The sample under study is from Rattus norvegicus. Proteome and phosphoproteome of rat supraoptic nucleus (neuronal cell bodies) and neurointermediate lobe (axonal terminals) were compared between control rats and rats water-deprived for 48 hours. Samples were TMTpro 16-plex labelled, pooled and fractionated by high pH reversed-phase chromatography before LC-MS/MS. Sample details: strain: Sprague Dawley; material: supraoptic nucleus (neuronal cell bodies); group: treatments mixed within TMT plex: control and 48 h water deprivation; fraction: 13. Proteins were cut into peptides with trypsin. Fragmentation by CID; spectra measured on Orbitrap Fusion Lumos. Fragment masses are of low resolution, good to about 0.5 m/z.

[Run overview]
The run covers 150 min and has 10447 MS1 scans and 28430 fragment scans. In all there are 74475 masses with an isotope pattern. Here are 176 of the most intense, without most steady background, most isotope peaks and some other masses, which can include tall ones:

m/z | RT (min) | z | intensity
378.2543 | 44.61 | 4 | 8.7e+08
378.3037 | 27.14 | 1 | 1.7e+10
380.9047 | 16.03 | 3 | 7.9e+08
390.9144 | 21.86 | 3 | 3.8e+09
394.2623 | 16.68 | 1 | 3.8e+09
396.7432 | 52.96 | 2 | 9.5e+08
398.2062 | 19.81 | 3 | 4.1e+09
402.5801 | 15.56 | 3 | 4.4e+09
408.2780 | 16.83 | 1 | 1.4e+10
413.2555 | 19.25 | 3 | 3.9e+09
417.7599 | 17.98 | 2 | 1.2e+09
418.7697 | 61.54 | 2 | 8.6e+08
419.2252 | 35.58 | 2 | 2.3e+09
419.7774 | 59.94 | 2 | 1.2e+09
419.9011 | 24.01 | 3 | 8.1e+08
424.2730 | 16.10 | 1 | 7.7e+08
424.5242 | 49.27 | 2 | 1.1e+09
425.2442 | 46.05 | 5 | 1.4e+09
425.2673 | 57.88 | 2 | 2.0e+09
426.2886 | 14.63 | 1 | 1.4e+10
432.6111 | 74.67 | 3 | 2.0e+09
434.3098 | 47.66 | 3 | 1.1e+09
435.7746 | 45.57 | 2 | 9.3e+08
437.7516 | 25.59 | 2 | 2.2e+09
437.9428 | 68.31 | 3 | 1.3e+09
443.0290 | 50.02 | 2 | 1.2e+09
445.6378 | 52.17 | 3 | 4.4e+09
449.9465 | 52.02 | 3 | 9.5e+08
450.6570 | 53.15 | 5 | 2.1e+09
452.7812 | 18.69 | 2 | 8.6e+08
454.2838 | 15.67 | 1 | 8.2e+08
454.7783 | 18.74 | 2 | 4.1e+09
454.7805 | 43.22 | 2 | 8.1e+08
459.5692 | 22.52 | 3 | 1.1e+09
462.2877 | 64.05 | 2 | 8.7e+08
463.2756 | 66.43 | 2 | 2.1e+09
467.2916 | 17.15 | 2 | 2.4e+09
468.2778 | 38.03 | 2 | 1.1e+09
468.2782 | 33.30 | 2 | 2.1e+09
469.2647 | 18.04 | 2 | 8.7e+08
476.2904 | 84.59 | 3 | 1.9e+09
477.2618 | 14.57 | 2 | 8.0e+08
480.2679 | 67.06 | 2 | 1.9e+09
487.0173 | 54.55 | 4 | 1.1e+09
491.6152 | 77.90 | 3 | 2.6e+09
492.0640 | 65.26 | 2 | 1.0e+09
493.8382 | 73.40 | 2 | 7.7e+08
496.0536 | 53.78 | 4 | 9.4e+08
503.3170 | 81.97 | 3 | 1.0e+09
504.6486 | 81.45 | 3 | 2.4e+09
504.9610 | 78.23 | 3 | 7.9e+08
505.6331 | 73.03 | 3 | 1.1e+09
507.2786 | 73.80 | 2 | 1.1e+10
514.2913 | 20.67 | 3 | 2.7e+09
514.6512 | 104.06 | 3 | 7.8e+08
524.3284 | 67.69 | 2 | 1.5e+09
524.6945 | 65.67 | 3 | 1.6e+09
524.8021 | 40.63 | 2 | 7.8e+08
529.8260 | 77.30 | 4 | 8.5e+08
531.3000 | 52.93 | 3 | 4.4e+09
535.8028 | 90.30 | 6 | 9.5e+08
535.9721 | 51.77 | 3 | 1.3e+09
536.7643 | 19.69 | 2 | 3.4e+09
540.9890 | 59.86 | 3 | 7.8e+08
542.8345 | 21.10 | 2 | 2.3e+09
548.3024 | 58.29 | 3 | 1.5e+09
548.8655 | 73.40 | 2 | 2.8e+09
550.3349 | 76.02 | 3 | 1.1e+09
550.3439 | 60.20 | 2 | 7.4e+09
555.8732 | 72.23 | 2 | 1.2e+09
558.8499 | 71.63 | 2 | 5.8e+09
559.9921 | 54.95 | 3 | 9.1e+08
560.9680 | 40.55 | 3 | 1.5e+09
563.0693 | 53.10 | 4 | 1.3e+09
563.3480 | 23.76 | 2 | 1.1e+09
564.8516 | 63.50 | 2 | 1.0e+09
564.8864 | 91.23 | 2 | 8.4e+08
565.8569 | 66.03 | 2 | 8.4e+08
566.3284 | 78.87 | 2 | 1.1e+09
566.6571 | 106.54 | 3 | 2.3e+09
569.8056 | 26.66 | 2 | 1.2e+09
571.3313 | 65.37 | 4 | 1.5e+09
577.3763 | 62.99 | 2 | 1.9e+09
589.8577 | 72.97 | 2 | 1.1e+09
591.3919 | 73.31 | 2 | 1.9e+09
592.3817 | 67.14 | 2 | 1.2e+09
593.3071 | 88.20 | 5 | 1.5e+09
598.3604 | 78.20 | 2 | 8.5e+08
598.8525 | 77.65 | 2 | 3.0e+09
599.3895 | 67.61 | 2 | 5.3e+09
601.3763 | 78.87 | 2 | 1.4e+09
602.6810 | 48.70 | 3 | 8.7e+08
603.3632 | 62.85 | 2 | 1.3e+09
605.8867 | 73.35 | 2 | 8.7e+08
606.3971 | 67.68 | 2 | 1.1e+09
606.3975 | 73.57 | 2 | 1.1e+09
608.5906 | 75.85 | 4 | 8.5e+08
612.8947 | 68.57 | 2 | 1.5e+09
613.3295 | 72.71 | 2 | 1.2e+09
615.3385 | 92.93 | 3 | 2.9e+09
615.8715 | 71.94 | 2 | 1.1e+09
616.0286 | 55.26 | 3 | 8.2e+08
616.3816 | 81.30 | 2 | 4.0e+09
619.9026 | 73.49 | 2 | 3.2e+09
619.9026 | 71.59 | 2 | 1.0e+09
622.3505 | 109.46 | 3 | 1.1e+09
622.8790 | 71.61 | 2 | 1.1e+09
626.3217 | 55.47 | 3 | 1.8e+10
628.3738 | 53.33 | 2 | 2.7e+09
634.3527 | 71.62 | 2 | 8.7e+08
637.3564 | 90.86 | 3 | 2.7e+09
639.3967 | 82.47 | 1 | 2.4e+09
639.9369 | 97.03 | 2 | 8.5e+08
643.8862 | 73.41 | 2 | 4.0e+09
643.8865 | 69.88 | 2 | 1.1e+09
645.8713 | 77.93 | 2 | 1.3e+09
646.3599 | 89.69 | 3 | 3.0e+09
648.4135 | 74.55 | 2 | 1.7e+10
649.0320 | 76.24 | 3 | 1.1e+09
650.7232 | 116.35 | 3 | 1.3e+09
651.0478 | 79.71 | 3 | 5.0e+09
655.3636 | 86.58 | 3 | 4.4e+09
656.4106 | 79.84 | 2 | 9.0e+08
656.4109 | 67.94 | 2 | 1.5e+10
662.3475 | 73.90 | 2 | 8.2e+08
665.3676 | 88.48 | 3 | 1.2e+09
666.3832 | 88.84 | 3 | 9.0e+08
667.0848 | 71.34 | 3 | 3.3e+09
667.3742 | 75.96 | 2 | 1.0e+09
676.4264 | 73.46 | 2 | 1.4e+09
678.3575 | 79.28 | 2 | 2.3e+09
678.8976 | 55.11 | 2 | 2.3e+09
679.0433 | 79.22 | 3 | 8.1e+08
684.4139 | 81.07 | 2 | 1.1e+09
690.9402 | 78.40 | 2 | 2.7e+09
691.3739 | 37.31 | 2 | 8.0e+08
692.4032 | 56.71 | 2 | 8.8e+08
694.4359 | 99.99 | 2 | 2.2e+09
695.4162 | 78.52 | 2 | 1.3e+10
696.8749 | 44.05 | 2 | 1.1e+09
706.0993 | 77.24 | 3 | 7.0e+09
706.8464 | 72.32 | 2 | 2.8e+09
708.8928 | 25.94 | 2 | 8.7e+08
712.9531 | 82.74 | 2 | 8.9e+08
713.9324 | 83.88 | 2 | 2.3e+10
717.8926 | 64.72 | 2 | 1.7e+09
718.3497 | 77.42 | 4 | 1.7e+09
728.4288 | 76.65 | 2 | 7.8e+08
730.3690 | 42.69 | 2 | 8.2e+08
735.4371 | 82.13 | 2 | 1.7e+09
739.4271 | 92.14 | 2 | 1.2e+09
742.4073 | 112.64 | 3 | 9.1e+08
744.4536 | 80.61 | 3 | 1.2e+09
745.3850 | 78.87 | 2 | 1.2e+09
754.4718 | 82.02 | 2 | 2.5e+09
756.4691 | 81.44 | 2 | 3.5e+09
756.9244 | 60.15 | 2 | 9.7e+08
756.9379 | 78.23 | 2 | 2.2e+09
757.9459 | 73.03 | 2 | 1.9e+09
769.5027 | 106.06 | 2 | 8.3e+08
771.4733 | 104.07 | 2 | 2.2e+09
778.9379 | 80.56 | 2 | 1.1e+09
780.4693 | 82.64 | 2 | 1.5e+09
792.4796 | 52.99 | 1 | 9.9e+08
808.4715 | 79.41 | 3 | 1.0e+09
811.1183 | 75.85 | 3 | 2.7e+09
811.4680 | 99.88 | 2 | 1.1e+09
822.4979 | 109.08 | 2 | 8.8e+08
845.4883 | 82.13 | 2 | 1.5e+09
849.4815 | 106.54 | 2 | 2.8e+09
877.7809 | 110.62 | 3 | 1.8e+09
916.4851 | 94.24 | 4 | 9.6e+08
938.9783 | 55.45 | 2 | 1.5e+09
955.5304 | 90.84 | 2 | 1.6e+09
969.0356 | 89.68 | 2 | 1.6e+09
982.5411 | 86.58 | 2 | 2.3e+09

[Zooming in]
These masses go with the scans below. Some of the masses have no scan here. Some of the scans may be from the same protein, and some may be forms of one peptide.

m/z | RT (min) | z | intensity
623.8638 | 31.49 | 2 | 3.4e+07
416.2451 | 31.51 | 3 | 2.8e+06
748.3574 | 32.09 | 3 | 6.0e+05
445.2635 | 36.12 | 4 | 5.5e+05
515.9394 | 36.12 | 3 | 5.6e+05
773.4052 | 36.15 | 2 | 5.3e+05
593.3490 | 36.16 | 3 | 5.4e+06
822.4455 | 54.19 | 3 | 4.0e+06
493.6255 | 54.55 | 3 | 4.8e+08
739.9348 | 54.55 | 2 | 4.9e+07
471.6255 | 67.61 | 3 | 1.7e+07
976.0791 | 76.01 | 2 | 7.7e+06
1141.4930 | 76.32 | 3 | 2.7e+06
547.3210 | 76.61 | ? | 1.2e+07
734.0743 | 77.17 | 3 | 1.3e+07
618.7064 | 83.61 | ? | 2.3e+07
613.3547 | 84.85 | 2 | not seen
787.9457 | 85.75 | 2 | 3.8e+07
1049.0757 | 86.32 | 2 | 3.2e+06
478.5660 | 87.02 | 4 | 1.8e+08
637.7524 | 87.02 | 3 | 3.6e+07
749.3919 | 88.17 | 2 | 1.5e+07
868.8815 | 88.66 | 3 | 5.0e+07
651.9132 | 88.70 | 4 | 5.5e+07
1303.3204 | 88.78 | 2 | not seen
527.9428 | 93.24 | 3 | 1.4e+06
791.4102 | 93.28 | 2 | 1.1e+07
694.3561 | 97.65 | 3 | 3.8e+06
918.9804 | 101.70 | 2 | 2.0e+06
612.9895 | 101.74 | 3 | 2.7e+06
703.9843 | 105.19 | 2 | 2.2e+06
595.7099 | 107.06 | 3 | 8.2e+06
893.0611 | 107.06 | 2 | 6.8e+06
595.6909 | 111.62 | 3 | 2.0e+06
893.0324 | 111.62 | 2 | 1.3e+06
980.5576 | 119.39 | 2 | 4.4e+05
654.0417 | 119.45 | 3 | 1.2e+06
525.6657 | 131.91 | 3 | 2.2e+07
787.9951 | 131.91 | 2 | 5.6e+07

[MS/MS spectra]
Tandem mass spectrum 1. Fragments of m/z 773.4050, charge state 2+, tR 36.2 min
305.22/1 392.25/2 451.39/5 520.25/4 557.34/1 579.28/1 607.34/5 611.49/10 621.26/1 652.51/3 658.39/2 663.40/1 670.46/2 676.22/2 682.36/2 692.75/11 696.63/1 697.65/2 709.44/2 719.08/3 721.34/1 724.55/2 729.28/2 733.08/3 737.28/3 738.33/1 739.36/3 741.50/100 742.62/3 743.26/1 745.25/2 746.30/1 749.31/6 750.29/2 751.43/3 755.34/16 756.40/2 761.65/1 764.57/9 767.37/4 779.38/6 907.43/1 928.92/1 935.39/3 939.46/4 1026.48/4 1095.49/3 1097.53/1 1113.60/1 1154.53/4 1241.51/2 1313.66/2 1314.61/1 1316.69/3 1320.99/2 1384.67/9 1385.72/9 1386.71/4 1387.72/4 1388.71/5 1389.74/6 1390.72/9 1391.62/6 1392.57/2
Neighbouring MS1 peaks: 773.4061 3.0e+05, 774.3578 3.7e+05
Identified fragments:
mz,ion
611.49,y2
764.57,precursor-H2O(2+)
749.31,b5-H2O
779.38,y4
607.34,b4
451.39,y1
520.25,b3
939.46,y5
767.37,b5
1026.48,y6
1154.53,y8
739.36,a5
1095.49,b8
935.39,b7
750.29,b5-H2O 13C
392.25,b1
682.36,y3
Likeliest peptide: [TMTpro]-SGASC[Carbamidomethyl]PAC[Carbamidomethyl]K[TMTpro] 99%

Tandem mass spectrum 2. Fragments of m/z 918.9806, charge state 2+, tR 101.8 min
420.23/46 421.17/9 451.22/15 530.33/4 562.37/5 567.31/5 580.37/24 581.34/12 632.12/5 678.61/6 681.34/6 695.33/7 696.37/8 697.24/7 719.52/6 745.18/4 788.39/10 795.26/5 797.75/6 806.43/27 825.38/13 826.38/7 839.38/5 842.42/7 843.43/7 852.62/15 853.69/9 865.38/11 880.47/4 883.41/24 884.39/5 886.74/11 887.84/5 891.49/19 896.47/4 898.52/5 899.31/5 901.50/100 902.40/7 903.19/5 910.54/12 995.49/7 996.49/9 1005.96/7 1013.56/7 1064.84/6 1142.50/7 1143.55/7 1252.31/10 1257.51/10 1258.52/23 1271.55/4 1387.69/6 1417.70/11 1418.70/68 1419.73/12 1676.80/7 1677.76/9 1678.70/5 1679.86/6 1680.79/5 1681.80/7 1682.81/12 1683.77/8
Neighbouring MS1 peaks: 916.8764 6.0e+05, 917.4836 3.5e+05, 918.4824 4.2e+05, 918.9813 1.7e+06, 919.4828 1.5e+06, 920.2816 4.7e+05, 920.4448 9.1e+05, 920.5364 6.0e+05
Identified fragments:
mz,ion
420.23,b1
580.37,y2
451.22,y1
825.38,b4
581.34,y2 13C
1417.70,y9
1257.51,b8
421.17,b1 13C
696.37,b3
695.33,y3
842.42,y4
826.38,b4 13C
1142.50,b7
567.31,b2
Likeliest peptide: [TMTpro]-N[Deamidated]FEEVAFDEK[TMTpro] 99%

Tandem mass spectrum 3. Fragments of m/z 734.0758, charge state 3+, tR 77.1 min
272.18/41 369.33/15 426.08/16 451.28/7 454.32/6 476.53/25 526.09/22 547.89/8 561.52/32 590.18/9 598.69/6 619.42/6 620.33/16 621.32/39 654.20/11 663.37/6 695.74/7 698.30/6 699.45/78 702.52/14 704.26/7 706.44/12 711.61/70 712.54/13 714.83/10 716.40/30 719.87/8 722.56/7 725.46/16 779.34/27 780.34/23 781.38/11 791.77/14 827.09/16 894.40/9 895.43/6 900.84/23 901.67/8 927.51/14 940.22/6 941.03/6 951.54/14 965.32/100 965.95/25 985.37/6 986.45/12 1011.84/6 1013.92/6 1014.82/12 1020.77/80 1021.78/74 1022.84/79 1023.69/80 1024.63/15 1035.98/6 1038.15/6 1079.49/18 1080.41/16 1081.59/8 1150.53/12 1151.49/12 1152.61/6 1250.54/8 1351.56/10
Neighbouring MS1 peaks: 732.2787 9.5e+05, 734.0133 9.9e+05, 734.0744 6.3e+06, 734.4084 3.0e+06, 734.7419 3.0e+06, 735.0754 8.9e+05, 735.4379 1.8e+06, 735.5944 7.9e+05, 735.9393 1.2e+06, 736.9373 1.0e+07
Identified fragments:
mz,ion
965.32,b12(2+)
711.61,b8(2+)
272.18,y2
561.52,b5(2+)
779.34,y6
476.53,b3(2+)
900.84,b11(2+)
526.09,b4(2+)
1079.49,y9
426.08,b2(2+)
827.09,b10(2+)
369.33,b1(2+)
791.77,b9(2+)
702.52,b8-H2O(2+)
951.54,b3
1150.53,y10
654.20,b7(2+)
590.18,b6(2+)
894.40,y7
1013.92,b13(2+)
619.42,y5
895.43,y7 13C
Likeliest peptide: [TMTpro]-K[TMTpro]ITVAGQDC[Carbamidomethyl]AFEPR 99%

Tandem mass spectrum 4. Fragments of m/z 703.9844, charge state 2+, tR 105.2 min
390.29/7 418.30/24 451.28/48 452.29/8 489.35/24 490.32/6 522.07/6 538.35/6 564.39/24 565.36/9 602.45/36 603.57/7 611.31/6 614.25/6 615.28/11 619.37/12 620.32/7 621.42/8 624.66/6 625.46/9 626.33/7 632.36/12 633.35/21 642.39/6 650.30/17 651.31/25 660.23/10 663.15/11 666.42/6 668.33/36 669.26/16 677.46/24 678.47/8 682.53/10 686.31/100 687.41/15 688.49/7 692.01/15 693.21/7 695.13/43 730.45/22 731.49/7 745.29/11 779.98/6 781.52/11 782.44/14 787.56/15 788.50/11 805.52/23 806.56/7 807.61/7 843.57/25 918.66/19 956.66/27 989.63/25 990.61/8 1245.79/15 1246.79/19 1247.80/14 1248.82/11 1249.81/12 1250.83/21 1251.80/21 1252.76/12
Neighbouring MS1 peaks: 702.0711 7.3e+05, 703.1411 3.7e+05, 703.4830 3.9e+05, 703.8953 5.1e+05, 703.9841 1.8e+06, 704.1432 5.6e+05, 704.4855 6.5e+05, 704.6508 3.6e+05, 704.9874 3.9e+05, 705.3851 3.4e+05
Identified fragments:
mz,ion
451.28,y1
695.13,precursor-H2O(2+)
602.45,b3
956.66,b6
989.63,y6
843.57,b5
418.30,b1
489.35,b2
564.39,y2
677.46,y3
805.52,y4
730.45,b4
918.66,y5
787.56,y4-H2O
565.36,y2 13C
990.61,y6 13C
678.47,y3 13C
452.29,y1 13C
390.29,a1
603.57,b3 13C
806.56,y4 13C
731.49,b4 13C
490.32,b2 13C
Likeliest peptide: [TMTpro]-LAIQLLK[TMTpro] 70%; else [TMTpro]-LAIQILK[TMTpro] 15%; else [TMTpro]-LALQILK[TMTpro] 15%
These differ only by I and L, which have the same mass.

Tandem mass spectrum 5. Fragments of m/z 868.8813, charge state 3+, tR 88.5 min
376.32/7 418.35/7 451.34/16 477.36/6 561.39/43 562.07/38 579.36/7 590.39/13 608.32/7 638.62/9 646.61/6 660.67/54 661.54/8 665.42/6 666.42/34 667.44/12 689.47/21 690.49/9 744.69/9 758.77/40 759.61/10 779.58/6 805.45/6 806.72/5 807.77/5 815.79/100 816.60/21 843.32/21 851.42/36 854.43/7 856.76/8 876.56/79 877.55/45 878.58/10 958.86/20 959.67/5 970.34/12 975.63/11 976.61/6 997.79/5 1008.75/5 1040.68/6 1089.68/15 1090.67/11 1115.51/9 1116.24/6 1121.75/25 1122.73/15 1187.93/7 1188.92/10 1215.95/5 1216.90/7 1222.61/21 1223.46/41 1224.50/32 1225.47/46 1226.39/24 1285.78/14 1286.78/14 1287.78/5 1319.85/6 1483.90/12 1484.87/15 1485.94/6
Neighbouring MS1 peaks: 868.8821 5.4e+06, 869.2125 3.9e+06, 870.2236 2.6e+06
Identified fragments:
mz,ion
815.79,b10(2+)
876.56,y5
660.67,b7(2+)
877.55,y5 13C
561.39,y2-H2O or b5(2+)
758.77,b9(2+)
666.42,y3
1121.75,b5
689.47,b4
958.86,y12(2+)
451.34,y1
1122.73,b5 13C
1089.68,y7
1286.78,y9 13C
1285.78,y9
590.39,b3
970.34,b13(2+)
1483.90,y11
667.44,y3 13C
1090.67,y7 13C
975.63,y6
1115.51,y15(2+)
690.49,b4 13C
376.32,b1
579.36,y2
976.61,y6 13C
779.58,y4
1319.85,b7
477.36,b2
Likeliest peptide: [TMTpro]-ATLVK[TMTpro]PTPVNVPISQK[TMTpro] 99%

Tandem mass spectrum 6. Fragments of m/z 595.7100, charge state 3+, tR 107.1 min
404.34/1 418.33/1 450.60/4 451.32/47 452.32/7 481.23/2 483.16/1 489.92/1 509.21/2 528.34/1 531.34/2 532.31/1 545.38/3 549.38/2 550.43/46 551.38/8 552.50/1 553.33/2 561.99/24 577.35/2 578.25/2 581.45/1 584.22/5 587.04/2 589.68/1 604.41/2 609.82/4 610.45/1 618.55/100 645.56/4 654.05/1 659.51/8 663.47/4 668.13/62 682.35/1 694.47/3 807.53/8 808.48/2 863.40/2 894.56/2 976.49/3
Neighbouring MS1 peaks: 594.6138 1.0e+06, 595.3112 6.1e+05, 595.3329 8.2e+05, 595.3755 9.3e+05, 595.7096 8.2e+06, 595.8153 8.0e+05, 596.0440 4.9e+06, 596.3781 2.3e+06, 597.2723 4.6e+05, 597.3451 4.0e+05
Identified fragments:
mz,ion
618.55,b8(2+)
668.13,b9(2+)
451.32,y1
550.43,y2
561.99,b7(2+)
551.38,y2 13C
807.53,b4
452.32,y1 13C
663.47,y3
694.47,b3
808.48,b4 13C
Likeliest peptide: [TMTpro]-ILYISNNLVK[TMTpro] 99%

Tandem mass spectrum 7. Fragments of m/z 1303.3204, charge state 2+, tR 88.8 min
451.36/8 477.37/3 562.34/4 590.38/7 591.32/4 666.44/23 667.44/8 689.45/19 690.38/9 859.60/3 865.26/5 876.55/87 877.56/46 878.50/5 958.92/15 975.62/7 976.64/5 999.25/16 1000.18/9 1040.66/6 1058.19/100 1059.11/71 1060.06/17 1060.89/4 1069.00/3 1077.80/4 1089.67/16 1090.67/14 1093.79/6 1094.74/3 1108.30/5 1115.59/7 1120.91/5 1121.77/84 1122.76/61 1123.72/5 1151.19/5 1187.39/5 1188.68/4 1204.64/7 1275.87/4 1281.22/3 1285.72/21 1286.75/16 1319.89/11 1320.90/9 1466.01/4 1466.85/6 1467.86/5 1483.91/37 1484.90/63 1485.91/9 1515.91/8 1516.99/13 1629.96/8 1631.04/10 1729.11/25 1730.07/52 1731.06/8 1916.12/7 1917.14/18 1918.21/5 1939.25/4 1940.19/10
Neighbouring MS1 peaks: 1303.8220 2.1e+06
Identified fragments:
mz,ion
876.55,y5
1121.77,b5
1122.76,b5 13C
877.56,y5 13C
1483.91,y11
1729.11,b11
666.44,y3
1285.72,y9
689.45,b4
1089.67,y7
1286.75,y9 13C
999.25,y13-H2O(2+)
958.92,y12(2+)
1090.67,y7 13C
1319.89,b7
1631.04,b10 13C
690.38,b4 13C
1320.90,b7 13C
667.44,y3 13C
1515.91,b9
1629.96,b10
451.36,y1
975.62,y6
590.38,b3
1916.12,y12
1466.85,y11-NH3
1093.79,a5
976.64,y6 13C
1467.86,y11-NH3 13C
865.26,b11(2+)
1939.25,b13
1466.01,y11-H2O
1188.68,y8
591.32,b3 13C
1077.80,b15(2+)
859.60,y5-NH3
477.37,b2
Likeliest peptide: [TMTpro]-ATLVK[TMTpro]PTPVNVPISQK[TMTpro] with an M+1 precursor 99%

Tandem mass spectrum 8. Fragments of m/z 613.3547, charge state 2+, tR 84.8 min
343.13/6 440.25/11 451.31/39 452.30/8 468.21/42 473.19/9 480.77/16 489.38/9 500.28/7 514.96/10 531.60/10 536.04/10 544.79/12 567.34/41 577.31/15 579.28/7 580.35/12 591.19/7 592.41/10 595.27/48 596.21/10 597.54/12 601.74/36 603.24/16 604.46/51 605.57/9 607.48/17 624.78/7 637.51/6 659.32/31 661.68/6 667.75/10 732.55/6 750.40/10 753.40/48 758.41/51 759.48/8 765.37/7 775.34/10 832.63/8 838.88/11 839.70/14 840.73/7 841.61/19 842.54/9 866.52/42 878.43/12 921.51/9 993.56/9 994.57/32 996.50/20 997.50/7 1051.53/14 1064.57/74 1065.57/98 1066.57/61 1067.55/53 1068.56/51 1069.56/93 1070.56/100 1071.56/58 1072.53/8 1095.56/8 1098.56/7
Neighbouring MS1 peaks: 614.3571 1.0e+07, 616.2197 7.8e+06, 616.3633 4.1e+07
Identified fragments:
mz,ion
604.46,precursor-H2O(2+)
758.41,y6
753.40,b3
866.52,b4
468.21,b1
567.34,b2
994.57,b5
659.32,y5
1051.53,b6
440.25,a1
473.19,y4
759.48,y6 13C
343.13,y3-NH3
Likeliest peptide: [TMTpro]-YVWLQGR 99%

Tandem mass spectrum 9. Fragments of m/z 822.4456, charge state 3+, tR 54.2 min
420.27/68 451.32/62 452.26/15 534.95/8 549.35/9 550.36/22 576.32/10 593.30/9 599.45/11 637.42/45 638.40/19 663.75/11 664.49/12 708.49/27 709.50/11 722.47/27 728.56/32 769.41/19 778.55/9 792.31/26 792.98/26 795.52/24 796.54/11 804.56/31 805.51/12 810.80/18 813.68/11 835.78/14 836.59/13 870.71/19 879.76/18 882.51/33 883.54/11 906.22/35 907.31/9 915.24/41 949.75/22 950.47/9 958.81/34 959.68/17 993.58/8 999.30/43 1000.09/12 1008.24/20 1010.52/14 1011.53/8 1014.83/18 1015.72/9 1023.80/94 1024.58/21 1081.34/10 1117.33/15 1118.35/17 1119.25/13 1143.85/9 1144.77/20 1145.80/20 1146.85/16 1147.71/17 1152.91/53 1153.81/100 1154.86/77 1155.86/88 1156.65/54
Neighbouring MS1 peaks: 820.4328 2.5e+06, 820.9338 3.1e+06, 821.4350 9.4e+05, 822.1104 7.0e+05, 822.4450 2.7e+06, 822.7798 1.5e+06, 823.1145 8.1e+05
Identified fragments:
mz,ion
1023.80,y13(2+)
420.27,b1
451.32,y1
637.42,y3
915.24,b11(2+)
958.81,b12(2+) or y12(2+)
882.51,y6
728.56,b7(2+)
708.49,y4
795.52,y5
550.36,y2
1008.24,b13(2+)
638.40,y3 13C
452.26,y1 13C
1010.52,y7
883.54,y6 13C
796.54,y5 13C
709.50,y4 13C
599.45,b5(2+)
549.35,b2
534.95,b4(2+)
993.58,y7-NH3
1011.53,y7 13C
Likeliest peptide: [TMTpro]-N[Deamidated]EK[TMTpro]SEEEQSSASVK[TMTpro] 98%

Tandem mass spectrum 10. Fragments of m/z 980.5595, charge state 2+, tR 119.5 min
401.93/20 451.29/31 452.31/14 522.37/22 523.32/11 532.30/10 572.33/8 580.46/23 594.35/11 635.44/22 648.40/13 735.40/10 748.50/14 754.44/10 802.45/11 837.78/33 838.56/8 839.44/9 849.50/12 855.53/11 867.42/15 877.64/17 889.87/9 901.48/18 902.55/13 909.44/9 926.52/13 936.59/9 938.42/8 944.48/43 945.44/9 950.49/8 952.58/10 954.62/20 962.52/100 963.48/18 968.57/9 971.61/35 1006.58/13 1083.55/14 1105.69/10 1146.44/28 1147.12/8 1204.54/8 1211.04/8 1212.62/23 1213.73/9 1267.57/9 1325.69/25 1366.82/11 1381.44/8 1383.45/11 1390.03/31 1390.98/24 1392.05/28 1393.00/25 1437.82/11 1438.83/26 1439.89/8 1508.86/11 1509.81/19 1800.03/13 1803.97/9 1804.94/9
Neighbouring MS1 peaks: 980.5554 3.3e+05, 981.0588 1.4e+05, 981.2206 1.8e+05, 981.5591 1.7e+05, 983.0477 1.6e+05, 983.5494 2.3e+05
Identified fragments:
mz,ion
971.61,precursor-H2O(2+)
451.29,y1
1438.83,b10
1325.69,b9
1212.62,b8
635.44,y3
522.37,y2
954.62,b6
1509.81,b11
877.64,y5
452.31,b1
1083.55,b7
748.50,y4
926.52,a6
1006.58,y6
1366.82,y9
855.53,b5
523.32,b2
1437.82,y10
1508.86,y11
594.35,b3
1105.69,y7
754.44,b4
936.59,b6-H2O
1213.73,b8 13C
1439.89,b10 13C
Likeliest peptide: [TMTpro]-FAAC[Carbamidomethyl]TVEEILAK[TMTpro] 99%

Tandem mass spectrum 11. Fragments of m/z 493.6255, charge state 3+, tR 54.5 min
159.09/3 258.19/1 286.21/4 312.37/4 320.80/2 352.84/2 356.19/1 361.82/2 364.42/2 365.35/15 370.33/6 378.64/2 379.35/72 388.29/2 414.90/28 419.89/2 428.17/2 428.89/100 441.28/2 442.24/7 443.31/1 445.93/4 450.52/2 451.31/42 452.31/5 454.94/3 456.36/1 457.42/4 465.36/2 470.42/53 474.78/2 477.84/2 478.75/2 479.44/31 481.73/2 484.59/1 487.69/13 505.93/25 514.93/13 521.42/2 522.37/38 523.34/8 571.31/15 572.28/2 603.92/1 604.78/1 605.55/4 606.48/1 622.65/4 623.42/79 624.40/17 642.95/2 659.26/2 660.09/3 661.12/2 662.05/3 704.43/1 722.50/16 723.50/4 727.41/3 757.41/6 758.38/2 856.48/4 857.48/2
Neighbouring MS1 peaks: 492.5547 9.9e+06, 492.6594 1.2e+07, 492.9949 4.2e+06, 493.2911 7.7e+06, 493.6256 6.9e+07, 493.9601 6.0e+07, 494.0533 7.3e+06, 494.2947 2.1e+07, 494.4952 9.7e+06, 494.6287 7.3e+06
Identified fragments:
mz,ion
428.89,b4(2+)
623.42,y3
379.35,b3(2+)
470.42,b5-H2O(2+)
451.31,y1
522.37,y2
479.44,b5(2+)
505.93,b6-H2O(2+)
624.40,y3 13C
722.50,y4
571.31,b2
487.69,precursor-H2O(3+)
514.93,b6(2+)
523.34,y2 13C
442.24,b1
757.41,b3
452.31,y1 13C
856.48,b4
286.21,b2(2+)
723.50,y4 13C
312.37,y3(2+)
159.09,W immonium
454.94,y5(2+)
572.28,b2 13C
352.84,y4-H2O(2+)
857.48,b4 13C
758.38,b3 13C
443.31,b1 13C
Likeliest peptide: [TMTpro]-HEWVTAK[TMTpro] 99%

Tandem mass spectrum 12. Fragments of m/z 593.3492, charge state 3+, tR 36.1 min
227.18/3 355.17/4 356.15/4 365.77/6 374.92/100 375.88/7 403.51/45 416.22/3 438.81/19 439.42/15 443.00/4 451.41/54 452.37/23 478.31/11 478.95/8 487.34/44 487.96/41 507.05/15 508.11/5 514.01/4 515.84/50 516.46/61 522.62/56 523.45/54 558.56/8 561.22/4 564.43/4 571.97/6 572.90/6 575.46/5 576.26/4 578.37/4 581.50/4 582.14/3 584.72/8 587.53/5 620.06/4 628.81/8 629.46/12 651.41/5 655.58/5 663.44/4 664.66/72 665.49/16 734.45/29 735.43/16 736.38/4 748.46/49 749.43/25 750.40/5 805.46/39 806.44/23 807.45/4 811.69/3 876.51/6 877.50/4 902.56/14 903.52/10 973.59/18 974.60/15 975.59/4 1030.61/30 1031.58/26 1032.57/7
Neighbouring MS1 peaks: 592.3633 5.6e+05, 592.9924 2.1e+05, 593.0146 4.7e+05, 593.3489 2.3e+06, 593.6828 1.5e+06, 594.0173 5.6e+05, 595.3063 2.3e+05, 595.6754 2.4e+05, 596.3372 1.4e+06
Identified fragments:
mz,ion
374.92,y4(2+)
664.66,b11(2+)
522.62,y8(2+) or y2
451.41,y1
515.84,b8(2+)
748.46,y4
403.51,y5(2+)
487.34,b7(2+)
805.46,y5
1030.61,b8
734.45,b4
749.43,y4 13C
806.44,y5 13C
438.81,y6(2+)
973.59,b7
735.43,b4 13C
507.05,b8-H2O(2+)
902.56,b6
478.31,b7-H2O(2+)
903.52,b6 13C
558.56,y9(2+)
628.81,b10(2+)
876.51,y6
651.41,y3
663.44,b3
564.43,b9(2+)
877.50,y6 13C
Likeliest peptide: K[TMTpro]TEAPAAGPEAK[TMTpro] 98%

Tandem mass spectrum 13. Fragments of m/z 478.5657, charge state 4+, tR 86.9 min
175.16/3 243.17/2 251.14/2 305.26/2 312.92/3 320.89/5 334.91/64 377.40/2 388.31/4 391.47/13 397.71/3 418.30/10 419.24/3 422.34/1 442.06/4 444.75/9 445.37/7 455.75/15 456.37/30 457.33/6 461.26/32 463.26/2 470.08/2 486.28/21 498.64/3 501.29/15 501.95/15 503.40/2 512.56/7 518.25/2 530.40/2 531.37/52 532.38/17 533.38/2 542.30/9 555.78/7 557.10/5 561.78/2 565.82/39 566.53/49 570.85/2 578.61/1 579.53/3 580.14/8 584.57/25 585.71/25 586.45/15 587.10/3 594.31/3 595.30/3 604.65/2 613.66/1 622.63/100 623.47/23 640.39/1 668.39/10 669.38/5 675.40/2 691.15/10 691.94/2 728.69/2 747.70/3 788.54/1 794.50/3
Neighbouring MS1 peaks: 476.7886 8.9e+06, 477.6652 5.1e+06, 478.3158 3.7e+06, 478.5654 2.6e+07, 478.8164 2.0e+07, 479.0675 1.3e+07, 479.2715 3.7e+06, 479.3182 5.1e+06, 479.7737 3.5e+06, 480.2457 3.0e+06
Identified fragments:
mz,ion
622.63,y8(2+)
334.91,b3(2+) or y6(3+)
531.37,b2
565.82,y7(2+)
461.26,y9(3+)
456.37,y4
486.28,b7(3+)
532.38,b2 13C
501.29,y6(2+)
455.75,b5(2+)
391.47,b4(2+)
418.30,b1
691.15,y9(2+)
668.39,b3
542.30,b9(3+)
444.75,y5(2+)
457.33,y4 13C
669.38,b3 13C
747.70,y10(2+)
419.24,b1 13C
175.16,y1
Likeliest peptide: [TMTpro]-LIHLEIK[TMTpro]PAIR 99%

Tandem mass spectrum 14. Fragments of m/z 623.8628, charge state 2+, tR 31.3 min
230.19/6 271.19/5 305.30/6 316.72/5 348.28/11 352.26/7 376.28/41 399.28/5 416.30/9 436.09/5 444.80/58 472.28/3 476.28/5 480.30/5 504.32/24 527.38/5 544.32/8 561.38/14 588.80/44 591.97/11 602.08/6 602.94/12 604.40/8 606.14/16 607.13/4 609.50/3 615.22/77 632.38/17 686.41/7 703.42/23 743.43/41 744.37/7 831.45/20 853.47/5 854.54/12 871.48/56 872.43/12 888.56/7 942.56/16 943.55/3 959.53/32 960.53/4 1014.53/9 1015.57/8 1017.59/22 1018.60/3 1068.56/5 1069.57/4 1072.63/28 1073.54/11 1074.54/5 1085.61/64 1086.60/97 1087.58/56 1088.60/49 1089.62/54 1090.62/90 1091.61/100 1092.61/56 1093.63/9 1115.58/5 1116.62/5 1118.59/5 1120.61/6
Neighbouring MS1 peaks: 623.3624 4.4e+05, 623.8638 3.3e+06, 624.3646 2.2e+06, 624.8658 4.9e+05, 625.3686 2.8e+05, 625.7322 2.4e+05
Identified fragments:
mz,ion
871.48,y9
376.28,b1
743.43,y8
959.53,b8
1072.63,b9
504.32,b2
703.42,b5
831.45,b6
632.38,b4
942.56,b8-NH3
561.38,b3
854.54,y9-NH3
872.43,y9 13C
348.28,a1
1073.54,b9 13C
416.30,y4
604.40,a4
744.37,y8 13C
888.56,b7
527.38,y5-NH3
271.19,y2-NH3
853.47,y9-H2O
476.28,a2
399.28,y4-NH3
960.53,b8 13C
943.55,b8-NH3 13C
Likeliest peptide: [TMTpro]-AQGAAQGAIR 99%

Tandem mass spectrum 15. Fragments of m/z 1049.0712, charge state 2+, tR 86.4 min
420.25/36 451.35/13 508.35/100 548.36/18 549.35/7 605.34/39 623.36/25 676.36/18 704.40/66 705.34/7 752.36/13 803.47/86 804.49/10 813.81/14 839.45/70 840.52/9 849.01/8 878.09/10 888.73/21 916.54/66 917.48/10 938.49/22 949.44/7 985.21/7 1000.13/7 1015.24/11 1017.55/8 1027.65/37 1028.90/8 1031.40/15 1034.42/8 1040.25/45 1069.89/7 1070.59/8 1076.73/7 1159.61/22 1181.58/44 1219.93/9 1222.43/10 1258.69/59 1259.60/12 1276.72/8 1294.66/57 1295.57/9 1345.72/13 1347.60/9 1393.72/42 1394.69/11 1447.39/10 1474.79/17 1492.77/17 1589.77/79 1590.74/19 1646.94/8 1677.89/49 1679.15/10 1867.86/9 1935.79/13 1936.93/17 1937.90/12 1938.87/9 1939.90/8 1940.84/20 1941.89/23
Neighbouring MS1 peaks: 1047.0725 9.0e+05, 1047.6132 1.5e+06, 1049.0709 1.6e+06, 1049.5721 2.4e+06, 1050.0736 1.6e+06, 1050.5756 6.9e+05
Identified fragments:
mz,ion
508.35,y2
803.47,b5
1589.77,b12
839.45,y5
704.40,b4
916.54,b6
1258.69,b9
1294.66,y9
1677.89,y13
1040.25,precursor-H2O(2+)
1181.58,y8
1393.72,y10
605.34,b3
1027.65,b7-H2O
420.25,b1
623.36,y3
1159.61,b8
938.49,y6
1590.74,b12 13C
676.36,a4
1492.77,y11
1474.79,b11
451.35,y1
752.36,y4
1345.72,b10
1259.60,b9 13C
1394.69,y10 13C
917.48,b6 13C
804.49,b5 13C
840.52,y5 13C
1295.57,y9 13C
1276.72,y9-H2O
1646.94,b13
1017.55,a7
705.34,b4 13C
Likeliest peptide: [TMTpro]-DGQVVLENVSEDGK[TMTpro] 99%

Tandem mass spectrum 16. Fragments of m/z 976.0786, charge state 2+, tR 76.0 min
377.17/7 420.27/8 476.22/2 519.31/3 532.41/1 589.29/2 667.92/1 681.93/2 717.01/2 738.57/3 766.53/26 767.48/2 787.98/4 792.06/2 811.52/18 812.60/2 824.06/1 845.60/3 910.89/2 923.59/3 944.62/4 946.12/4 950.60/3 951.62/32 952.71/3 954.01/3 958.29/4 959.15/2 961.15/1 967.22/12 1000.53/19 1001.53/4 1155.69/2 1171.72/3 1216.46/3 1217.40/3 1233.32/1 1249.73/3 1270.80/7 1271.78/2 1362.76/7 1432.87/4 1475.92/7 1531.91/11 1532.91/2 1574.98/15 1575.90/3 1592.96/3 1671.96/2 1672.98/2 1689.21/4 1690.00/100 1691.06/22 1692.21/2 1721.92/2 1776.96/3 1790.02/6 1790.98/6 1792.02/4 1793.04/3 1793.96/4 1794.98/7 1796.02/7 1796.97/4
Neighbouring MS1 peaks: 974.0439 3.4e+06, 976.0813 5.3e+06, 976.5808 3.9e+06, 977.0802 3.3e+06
Identified fragments:
mz,ion
1690.00,b10
951.62,b3
766.53,y11(2+)
1691.06,b10 13C
1000.53,y9
1574.98,b9
967.22,precursor-H2O(2+)
1531.91,y11
420.27,b1
1475.92,b8
1362.76,b7
377.17,y3
787.98,b9(2+)
1001.53,y9 13C
1432.87,y10
952.71,b3 13C
1575.90,b9 13C
1776.96,b11
923.59,a3
1249.73,b6
519.31,b2
589.29,y5
1532.91,y11 13C
717.01,y10(2+)
1671.96,b10-H2O
476.22,y4
Likeliest peptide: [TMTpro]-DVK[TMTpro]PSNILVN[Deamidated]SR 99%

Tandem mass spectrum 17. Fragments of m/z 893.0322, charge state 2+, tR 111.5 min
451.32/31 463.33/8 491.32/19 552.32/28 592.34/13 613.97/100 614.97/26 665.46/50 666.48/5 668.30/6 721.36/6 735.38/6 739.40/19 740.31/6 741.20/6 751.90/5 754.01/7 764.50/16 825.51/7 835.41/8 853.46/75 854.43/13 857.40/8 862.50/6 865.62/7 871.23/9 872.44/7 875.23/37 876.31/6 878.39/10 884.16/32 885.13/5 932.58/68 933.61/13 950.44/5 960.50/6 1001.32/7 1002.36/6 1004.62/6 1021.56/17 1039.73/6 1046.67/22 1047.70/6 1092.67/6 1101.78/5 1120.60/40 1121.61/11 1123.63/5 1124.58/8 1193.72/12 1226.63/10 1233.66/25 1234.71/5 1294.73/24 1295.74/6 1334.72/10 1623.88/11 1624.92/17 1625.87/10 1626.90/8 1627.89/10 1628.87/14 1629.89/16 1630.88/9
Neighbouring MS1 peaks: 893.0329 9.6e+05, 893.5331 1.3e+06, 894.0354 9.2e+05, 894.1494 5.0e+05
Identified fragments:
mz,ion
853.46,b4
932.58,y6
665.46,y3
1120.60,b7
884.16,precursor-H2O(2+)
451.32,y1
552.32,y2
1233.66,b8
1294.73,y9
1046.67,y7
491.32,b1
739.40,b3
1021.56,b6
764.50,y4
592.34,b2
854.43,b4 13C
933.61,y6 13C
1193.72,y8
1121.61,b7 13C
1334.72,b9
463.33,a1
835.41,b4-H2O
825.51,a4
721.36,b3-H2O
740.31,b3 13C
1047.70,y7 13C
1092.67,a7
1295.74,y9 13C
1004.62,b6-NH3
1234.71,b8 13C
666.48,y3 13C
950.44,b5
Likeliest peptide: [TMTpro]-WTFNPAVLTK[TMTpro] 99%

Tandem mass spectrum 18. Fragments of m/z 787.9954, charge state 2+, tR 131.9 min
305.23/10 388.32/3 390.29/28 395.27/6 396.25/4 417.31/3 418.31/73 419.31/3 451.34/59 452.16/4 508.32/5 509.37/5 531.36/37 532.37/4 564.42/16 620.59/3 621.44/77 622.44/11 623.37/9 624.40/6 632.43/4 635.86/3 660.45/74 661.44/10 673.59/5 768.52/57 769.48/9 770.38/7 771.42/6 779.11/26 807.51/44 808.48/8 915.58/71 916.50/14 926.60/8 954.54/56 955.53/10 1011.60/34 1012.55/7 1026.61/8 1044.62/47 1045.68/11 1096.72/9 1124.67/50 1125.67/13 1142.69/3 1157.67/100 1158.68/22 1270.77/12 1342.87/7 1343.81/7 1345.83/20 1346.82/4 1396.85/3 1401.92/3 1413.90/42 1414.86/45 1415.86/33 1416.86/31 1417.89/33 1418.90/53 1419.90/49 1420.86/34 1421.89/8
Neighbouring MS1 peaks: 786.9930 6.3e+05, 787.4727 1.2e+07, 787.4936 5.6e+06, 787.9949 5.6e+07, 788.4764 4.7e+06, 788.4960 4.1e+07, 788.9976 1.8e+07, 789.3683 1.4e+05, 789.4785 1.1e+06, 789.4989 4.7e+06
Identified fragments:
mz,ion
1157.67,y7
621.44,y3
660.45,b3
418.31,b1
915.58,y5
451.34,y1
768.52,y4
954.54,b5
1124.67,b7
1044.62,y6
807.51,b4
531.36,b2
1011.60,b6
390.29,a1
779.11,precursor-H2O(2+)
1158.68,y7 13C
564.42,y2
916.50,y5 13C
1125.67,b7 13C
1045.68,y6 13C
622.44,y3 13C
955.53,b5 13C
661.44,b3 13C
1096.72,a7
769.48,y4 13C
926.60,a5
808.48,b4 13C
1026.61,y6-H2O
1012.55,b6 13C
452.16,y1 13C
632.43,a3
532.37,b2 13C
419.31,b1 13C
Likeliest peptide: [TMTpro]-ILEFFGLK[TMTpro] 99%

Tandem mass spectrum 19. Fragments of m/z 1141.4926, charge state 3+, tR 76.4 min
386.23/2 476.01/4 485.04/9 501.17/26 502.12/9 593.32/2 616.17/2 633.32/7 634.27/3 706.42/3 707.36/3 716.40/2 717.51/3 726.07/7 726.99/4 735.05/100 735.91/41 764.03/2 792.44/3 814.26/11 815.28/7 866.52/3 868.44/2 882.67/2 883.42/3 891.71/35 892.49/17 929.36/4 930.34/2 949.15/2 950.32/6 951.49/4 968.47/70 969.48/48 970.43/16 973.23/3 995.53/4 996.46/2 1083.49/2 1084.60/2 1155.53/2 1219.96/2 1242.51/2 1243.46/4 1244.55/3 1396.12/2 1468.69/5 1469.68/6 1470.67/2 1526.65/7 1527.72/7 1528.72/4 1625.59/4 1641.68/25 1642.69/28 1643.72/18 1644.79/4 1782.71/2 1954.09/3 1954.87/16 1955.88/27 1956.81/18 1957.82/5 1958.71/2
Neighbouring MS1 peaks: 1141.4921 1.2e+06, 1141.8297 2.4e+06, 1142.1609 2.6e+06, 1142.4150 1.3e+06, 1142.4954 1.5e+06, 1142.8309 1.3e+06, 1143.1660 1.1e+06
Identified fragments:
mz,ion
735.05,y13(2+)
968.47,y8
969.48,y8 13C
891.71,y16(2+)
1642.69,b11 13C
1641.68,b11
1954.87,b14
485.04,y8(2+)
633.32,y5
1526.65,b10
1527.72,b10 13C
1469.68,y13 13C
1468.69,y13
1243.46,y10
995.53,b5
634.27,y5 13C
1244.55,y10 13C
706.42,b3
792.44,y14(2+)
866.52,b4
593.32,b2
949.15,y17(2+)
1155.53,b6
1242.51,b7
1083.49,y9
Likeliest peptide: [TMTpro]-C[Carbamidomethyl]QLC[Carbamidomethyl]EC[Carbamidomethyl]SGNIDPTDPGAC[Carbamidomethyl]DPHTGQC[Carbamidomethyl]LR 99%

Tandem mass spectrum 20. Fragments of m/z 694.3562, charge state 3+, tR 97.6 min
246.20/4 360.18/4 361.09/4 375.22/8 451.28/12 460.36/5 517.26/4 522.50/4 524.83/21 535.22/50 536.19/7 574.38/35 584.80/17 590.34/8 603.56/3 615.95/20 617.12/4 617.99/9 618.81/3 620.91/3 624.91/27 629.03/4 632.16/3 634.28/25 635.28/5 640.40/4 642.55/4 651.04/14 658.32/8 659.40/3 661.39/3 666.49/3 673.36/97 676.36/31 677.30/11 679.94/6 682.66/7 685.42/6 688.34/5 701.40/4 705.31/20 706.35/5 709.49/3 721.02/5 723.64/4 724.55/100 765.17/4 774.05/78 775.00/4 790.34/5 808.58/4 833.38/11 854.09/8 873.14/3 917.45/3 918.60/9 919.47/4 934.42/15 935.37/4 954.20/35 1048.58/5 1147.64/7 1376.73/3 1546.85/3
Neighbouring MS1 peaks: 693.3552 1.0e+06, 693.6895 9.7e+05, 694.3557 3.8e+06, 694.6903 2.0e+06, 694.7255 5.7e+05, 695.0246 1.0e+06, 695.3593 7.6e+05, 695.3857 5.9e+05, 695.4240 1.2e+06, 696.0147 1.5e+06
Identified fragments:
mz,ion
724.55,b11(2+)
774.05,b12(2+)
535.22,y4
954.20,b15(2+)
574.38,b8(2+)
624.91,b9(2+)
634.28,y5
524.83,b7(2+)
705.31,y6
615.95,b9-H2O(2+)
934.42,y8
833.38,y7
918.60,b14(2+)
854.09,b13(2+)
375.22,y3
590.34,b3
536.19,y4 13C
1147.64,b8
679.94,b10-H2O(2+)
706.35,y6 13C
635.28,y5 13C
790.34,b5
1048.58,b7
246.20,y2
935.37,y8 13C
1546.85,b12
1376.73,b10
661.39,a4
Likeliest peptide: [TMTpro]-DVAVTEEVTQAVC[Carbamidomethyl]EAR 99%

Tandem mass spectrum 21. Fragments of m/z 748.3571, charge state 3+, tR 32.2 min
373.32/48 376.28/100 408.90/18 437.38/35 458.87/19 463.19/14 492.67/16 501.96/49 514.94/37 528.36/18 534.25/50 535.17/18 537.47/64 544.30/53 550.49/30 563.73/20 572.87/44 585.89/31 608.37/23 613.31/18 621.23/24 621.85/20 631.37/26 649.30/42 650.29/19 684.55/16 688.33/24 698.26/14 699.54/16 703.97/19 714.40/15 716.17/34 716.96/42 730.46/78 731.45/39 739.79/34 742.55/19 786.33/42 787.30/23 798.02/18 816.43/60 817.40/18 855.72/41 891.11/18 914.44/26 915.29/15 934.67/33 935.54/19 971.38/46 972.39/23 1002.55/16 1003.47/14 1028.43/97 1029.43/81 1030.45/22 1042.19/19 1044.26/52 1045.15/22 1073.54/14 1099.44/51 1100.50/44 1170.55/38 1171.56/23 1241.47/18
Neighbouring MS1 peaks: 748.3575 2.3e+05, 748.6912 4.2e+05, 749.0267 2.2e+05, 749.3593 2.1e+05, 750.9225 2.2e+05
Identified fragments:
mz,ion
376.28,b1
1028.43,y11
1029.43,y11 13C
816.43,b7
544.30,b3
1099.44,y12
534.25,y5
971.38,y10
1100.50,y12 13C
572.87,b11(2+)
649.30,y6
786.33,y7
855.72,b18(2+)
1170.55,y13
514.94,y11(2+)
934.67,y22(2+)
585.89,y13(2+)
550.49,y12(2+)
631.37,b4
914.44,y9
688.33,b5
621.23,y14(2+)
1171.56,y13 13C
608.37,b12(2+)
787.30,y7 13C
972.39,y10 13C
650.29,y6 13C
742.55,precursor-H2O(3+)
535.17,y5 13C
798.02,b17(2+) or y19-H2O(2+)
891.11,b19(2+)
1241.47,y14
817.40,b7 13C
1002.55,b9
714.40,y16(2+)
915.29,y9 13C
463.19,y4
1073.54,b10
Likeliest peptide: [TMTpro]-APASGGAGEAAAGGGAHDAC[Carbamidomethyl]AGR 99%

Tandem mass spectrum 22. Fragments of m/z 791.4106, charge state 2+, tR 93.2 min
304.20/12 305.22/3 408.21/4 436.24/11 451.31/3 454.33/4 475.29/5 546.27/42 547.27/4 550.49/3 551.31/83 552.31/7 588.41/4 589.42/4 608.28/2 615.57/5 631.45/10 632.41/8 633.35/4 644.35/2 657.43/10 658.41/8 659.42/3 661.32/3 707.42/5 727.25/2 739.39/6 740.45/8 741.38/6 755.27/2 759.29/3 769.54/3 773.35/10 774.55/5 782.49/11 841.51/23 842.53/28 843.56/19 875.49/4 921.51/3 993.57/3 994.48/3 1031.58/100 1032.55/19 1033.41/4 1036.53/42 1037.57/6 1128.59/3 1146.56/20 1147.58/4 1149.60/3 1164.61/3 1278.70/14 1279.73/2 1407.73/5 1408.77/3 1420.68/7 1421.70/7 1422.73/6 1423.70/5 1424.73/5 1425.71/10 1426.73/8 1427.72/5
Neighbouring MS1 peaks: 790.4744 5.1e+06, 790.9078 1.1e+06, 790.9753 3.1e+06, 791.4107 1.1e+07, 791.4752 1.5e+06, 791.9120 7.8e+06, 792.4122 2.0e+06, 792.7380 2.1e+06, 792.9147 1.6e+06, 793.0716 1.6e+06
Identified fragments:
mz,ion
1031.58,y9
551.31,b2
1036.53,b7
546.27,y4
1146.56,y10
1032.55,y9 13C
1278.70,b9
304.20,y2
436.24,b1
782.49,precursor-H2O(2+)
552.31,b2 13C
1037.57,b7 13C
707.42,b4
1407.73,b10
1147.58,y10 13C
547.27,y4 13C
408.21,a1
875.49,y7
1128.59,y10-H2O
921.51,b6
661.32,y5
1149.60,b8
1408.77,b10 13C
1279.73,b9 13C
644.35,y5-NH3
608.28,b3
Likeliest peptide: [TMTpro]-MN[Deamidated]GVTLDLEER 99%

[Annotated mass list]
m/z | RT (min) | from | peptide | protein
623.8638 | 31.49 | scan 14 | [TMTpro]-AQGAAQGAIR | Lamb2
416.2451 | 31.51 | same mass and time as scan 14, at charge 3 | [TMTpro]-AQGAAQGAIR | Lamb2
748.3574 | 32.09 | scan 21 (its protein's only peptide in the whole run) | [TMTpro]-APASGGAGEAAAGGGAHDAC[Carbamidomethyl]AGR | Vmac (rests on one peptide)
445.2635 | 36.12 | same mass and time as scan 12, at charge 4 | K[TMTpro]TEAPAAGPEAK[TMTpro] | Basp1
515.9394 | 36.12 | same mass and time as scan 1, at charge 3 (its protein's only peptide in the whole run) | [TMTpro]-SGASC[Carbamidomethyl]PAC[Carbamidomethyl]K[TMTpro] | Mdm4 (rests on one peptide)
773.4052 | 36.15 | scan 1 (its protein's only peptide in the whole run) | [TMTpro]-SGASC[Carbamidomethyl]PAC[Carbamidomethyl]K[TMTpro] | Mdm4 (rests on one peptide)
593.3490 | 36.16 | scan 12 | K[TMTpro]TEAPAAGPEAK[TMTpro] | Basp1
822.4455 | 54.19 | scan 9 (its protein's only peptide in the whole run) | [TMTpro]-N[Deamidated]EK[TMTpro]SEEEQSSASVK[TMTpro] | Hnrnpc (rests on one peptide)
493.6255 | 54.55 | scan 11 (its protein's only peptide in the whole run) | [TMTpro]-HEWVTAK[TMTpro] | Gcsh (rests on one peptide)
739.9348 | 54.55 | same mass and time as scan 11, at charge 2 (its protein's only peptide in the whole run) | [TMTpro]-HEWVTAK[TMTpro] | Gcsh (rests on one peptide)
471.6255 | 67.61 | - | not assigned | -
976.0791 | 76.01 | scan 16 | [TMTpro]-DVK[TMTpro]PSNILVN[Deamidated]SR | Map2k1 (or a close relative)
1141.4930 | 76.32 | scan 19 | [TMTpro]-C[Carbamidomethyl]QLC[Carbamidomethyl]EC[Carbamidomethyl]SGNIDPTDPGAC[Carbamidomethyl]DPHTGQC[Carbamidomethyl]LR | Lamb2
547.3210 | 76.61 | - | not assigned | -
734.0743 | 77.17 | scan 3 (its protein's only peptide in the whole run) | [TMTpro]-K[TMTpro]ITVAGQDC[Carbamidomethyl]AFEPR | Plxnb2 (rests on one peptide)
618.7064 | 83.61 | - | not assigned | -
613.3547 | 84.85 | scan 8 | [TMTpro]-YVWLQGR | Renbp
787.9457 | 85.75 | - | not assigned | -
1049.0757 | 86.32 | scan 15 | [TMTpro]-DGQVVLENVSEDGK[TMTpro] | Renbp
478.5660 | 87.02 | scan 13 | [TMTpro]-LIHLEIK[TMTpro]PAIR | Map2k1
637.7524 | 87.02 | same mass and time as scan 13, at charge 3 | [TMTpro]-LIHLEIK[TMTpro]PAIR | Map2k1
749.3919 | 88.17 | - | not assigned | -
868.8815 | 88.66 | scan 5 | [TMTpro]-ATLVK[TMTpro]PTPVNVPISQK[TMTpro] | Pdcd6ip
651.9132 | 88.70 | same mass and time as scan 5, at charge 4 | [TMTpro]-ATLVK[TMTpro]PTPVNVPISQK[TMTpro] | Pdcd6ip
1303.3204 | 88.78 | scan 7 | [TMTpro]-ATLVK[TMTpro]PTPVNVPISQK[TMTpro] with an M+1 precursor | Pdcd6ip
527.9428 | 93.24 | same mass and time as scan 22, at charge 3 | [TMTpro]-MN[Deamidated]GVTLDLEER | Cntnap2
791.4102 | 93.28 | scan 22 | [TMTpro]-MN[Deamidated]GVTLDLEER | Cntnap2
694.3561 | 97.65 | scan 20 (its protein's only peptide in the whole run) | [TMTpro]-DVAVTEEVTQAVC[Carbamidomethyl]EAR | Fblim1 (rests on one peptide)
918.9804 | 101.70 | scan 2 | [TMTpro]-N[Deamidated]FEEVAFDEK[TMTpro] | P4hb
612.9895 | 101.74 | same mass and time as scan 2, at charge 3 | [TMTpro]-N[Deamidated]FEEVAFDEK[TMTpro] | P4hb
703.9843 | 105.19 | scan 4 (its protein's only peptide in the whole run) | [TMTpro]-LAIQLLK[TMTpro] (I or L uncertain) | Nup188 (rests on one peptide)
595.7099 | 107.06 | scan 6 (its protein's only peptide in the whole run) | [TMTpro]-ILYISNNLVK[TMTpro] | Dnal1 (rests on one peptide)
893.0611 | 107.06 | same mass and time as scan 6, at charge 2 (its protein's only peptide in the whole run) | [TMTpro]-ILYISNNLVK[TMTpro] | Dnal1 (rests on one peptide)
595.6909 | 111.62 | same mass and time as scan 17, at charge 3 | [TMTpro]-WTFNPAVLTK[TMTpro] | Mib1
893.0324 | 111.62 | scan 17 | [TMTpro]-WTFNPAVLTK[TMTpro] | Mib1
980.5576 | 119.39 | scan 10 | [TMTpro]-FAAC[Carbamidomethyl]TVEEILAK[TMTpro] | Tnks1bp1
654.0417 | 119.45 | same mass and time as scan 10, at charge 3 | [TMTpro]-FAAC[Carbamidomethyl]TVEEILAK[TMTpro] | Tnks1bp1
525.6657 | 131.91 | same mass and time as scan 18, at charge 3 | [TMTpro]-ILEFFGLK[TMTpro] | P4hb
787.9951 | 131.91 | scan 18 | [TMTpro]-ILEFFGLK[TMTpro] | P4hb

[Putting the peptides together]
- Scans 2 and 18: 2 peptides of Protein disulfide-isomerase (P4hb, P04785). These scans cover residues 303-310 and 378-387 of its 509 residues.
- Scans 8 and 15: 2 peptides of N-acylglucosamine 2-epimerase (Renbp, P51607). These scans cover residues 54-60 and 221-234 of its 419 residues.
- Scans 13 and 16: 2 peptides of Dual specificity mitogen-activated protein kinase kinase 1 (Map2k1, Q01986). These scans cover residues 98-108 and 190-201 of its 393 residues. 1 of the peptides could also come from a close relative.
- Scans 14 and 19: 2 peptides of Laminin subunit beta-2 (Lamb2, P15800). These scans cover residues 986-1012 and 1620-1629 of its 1801 residues.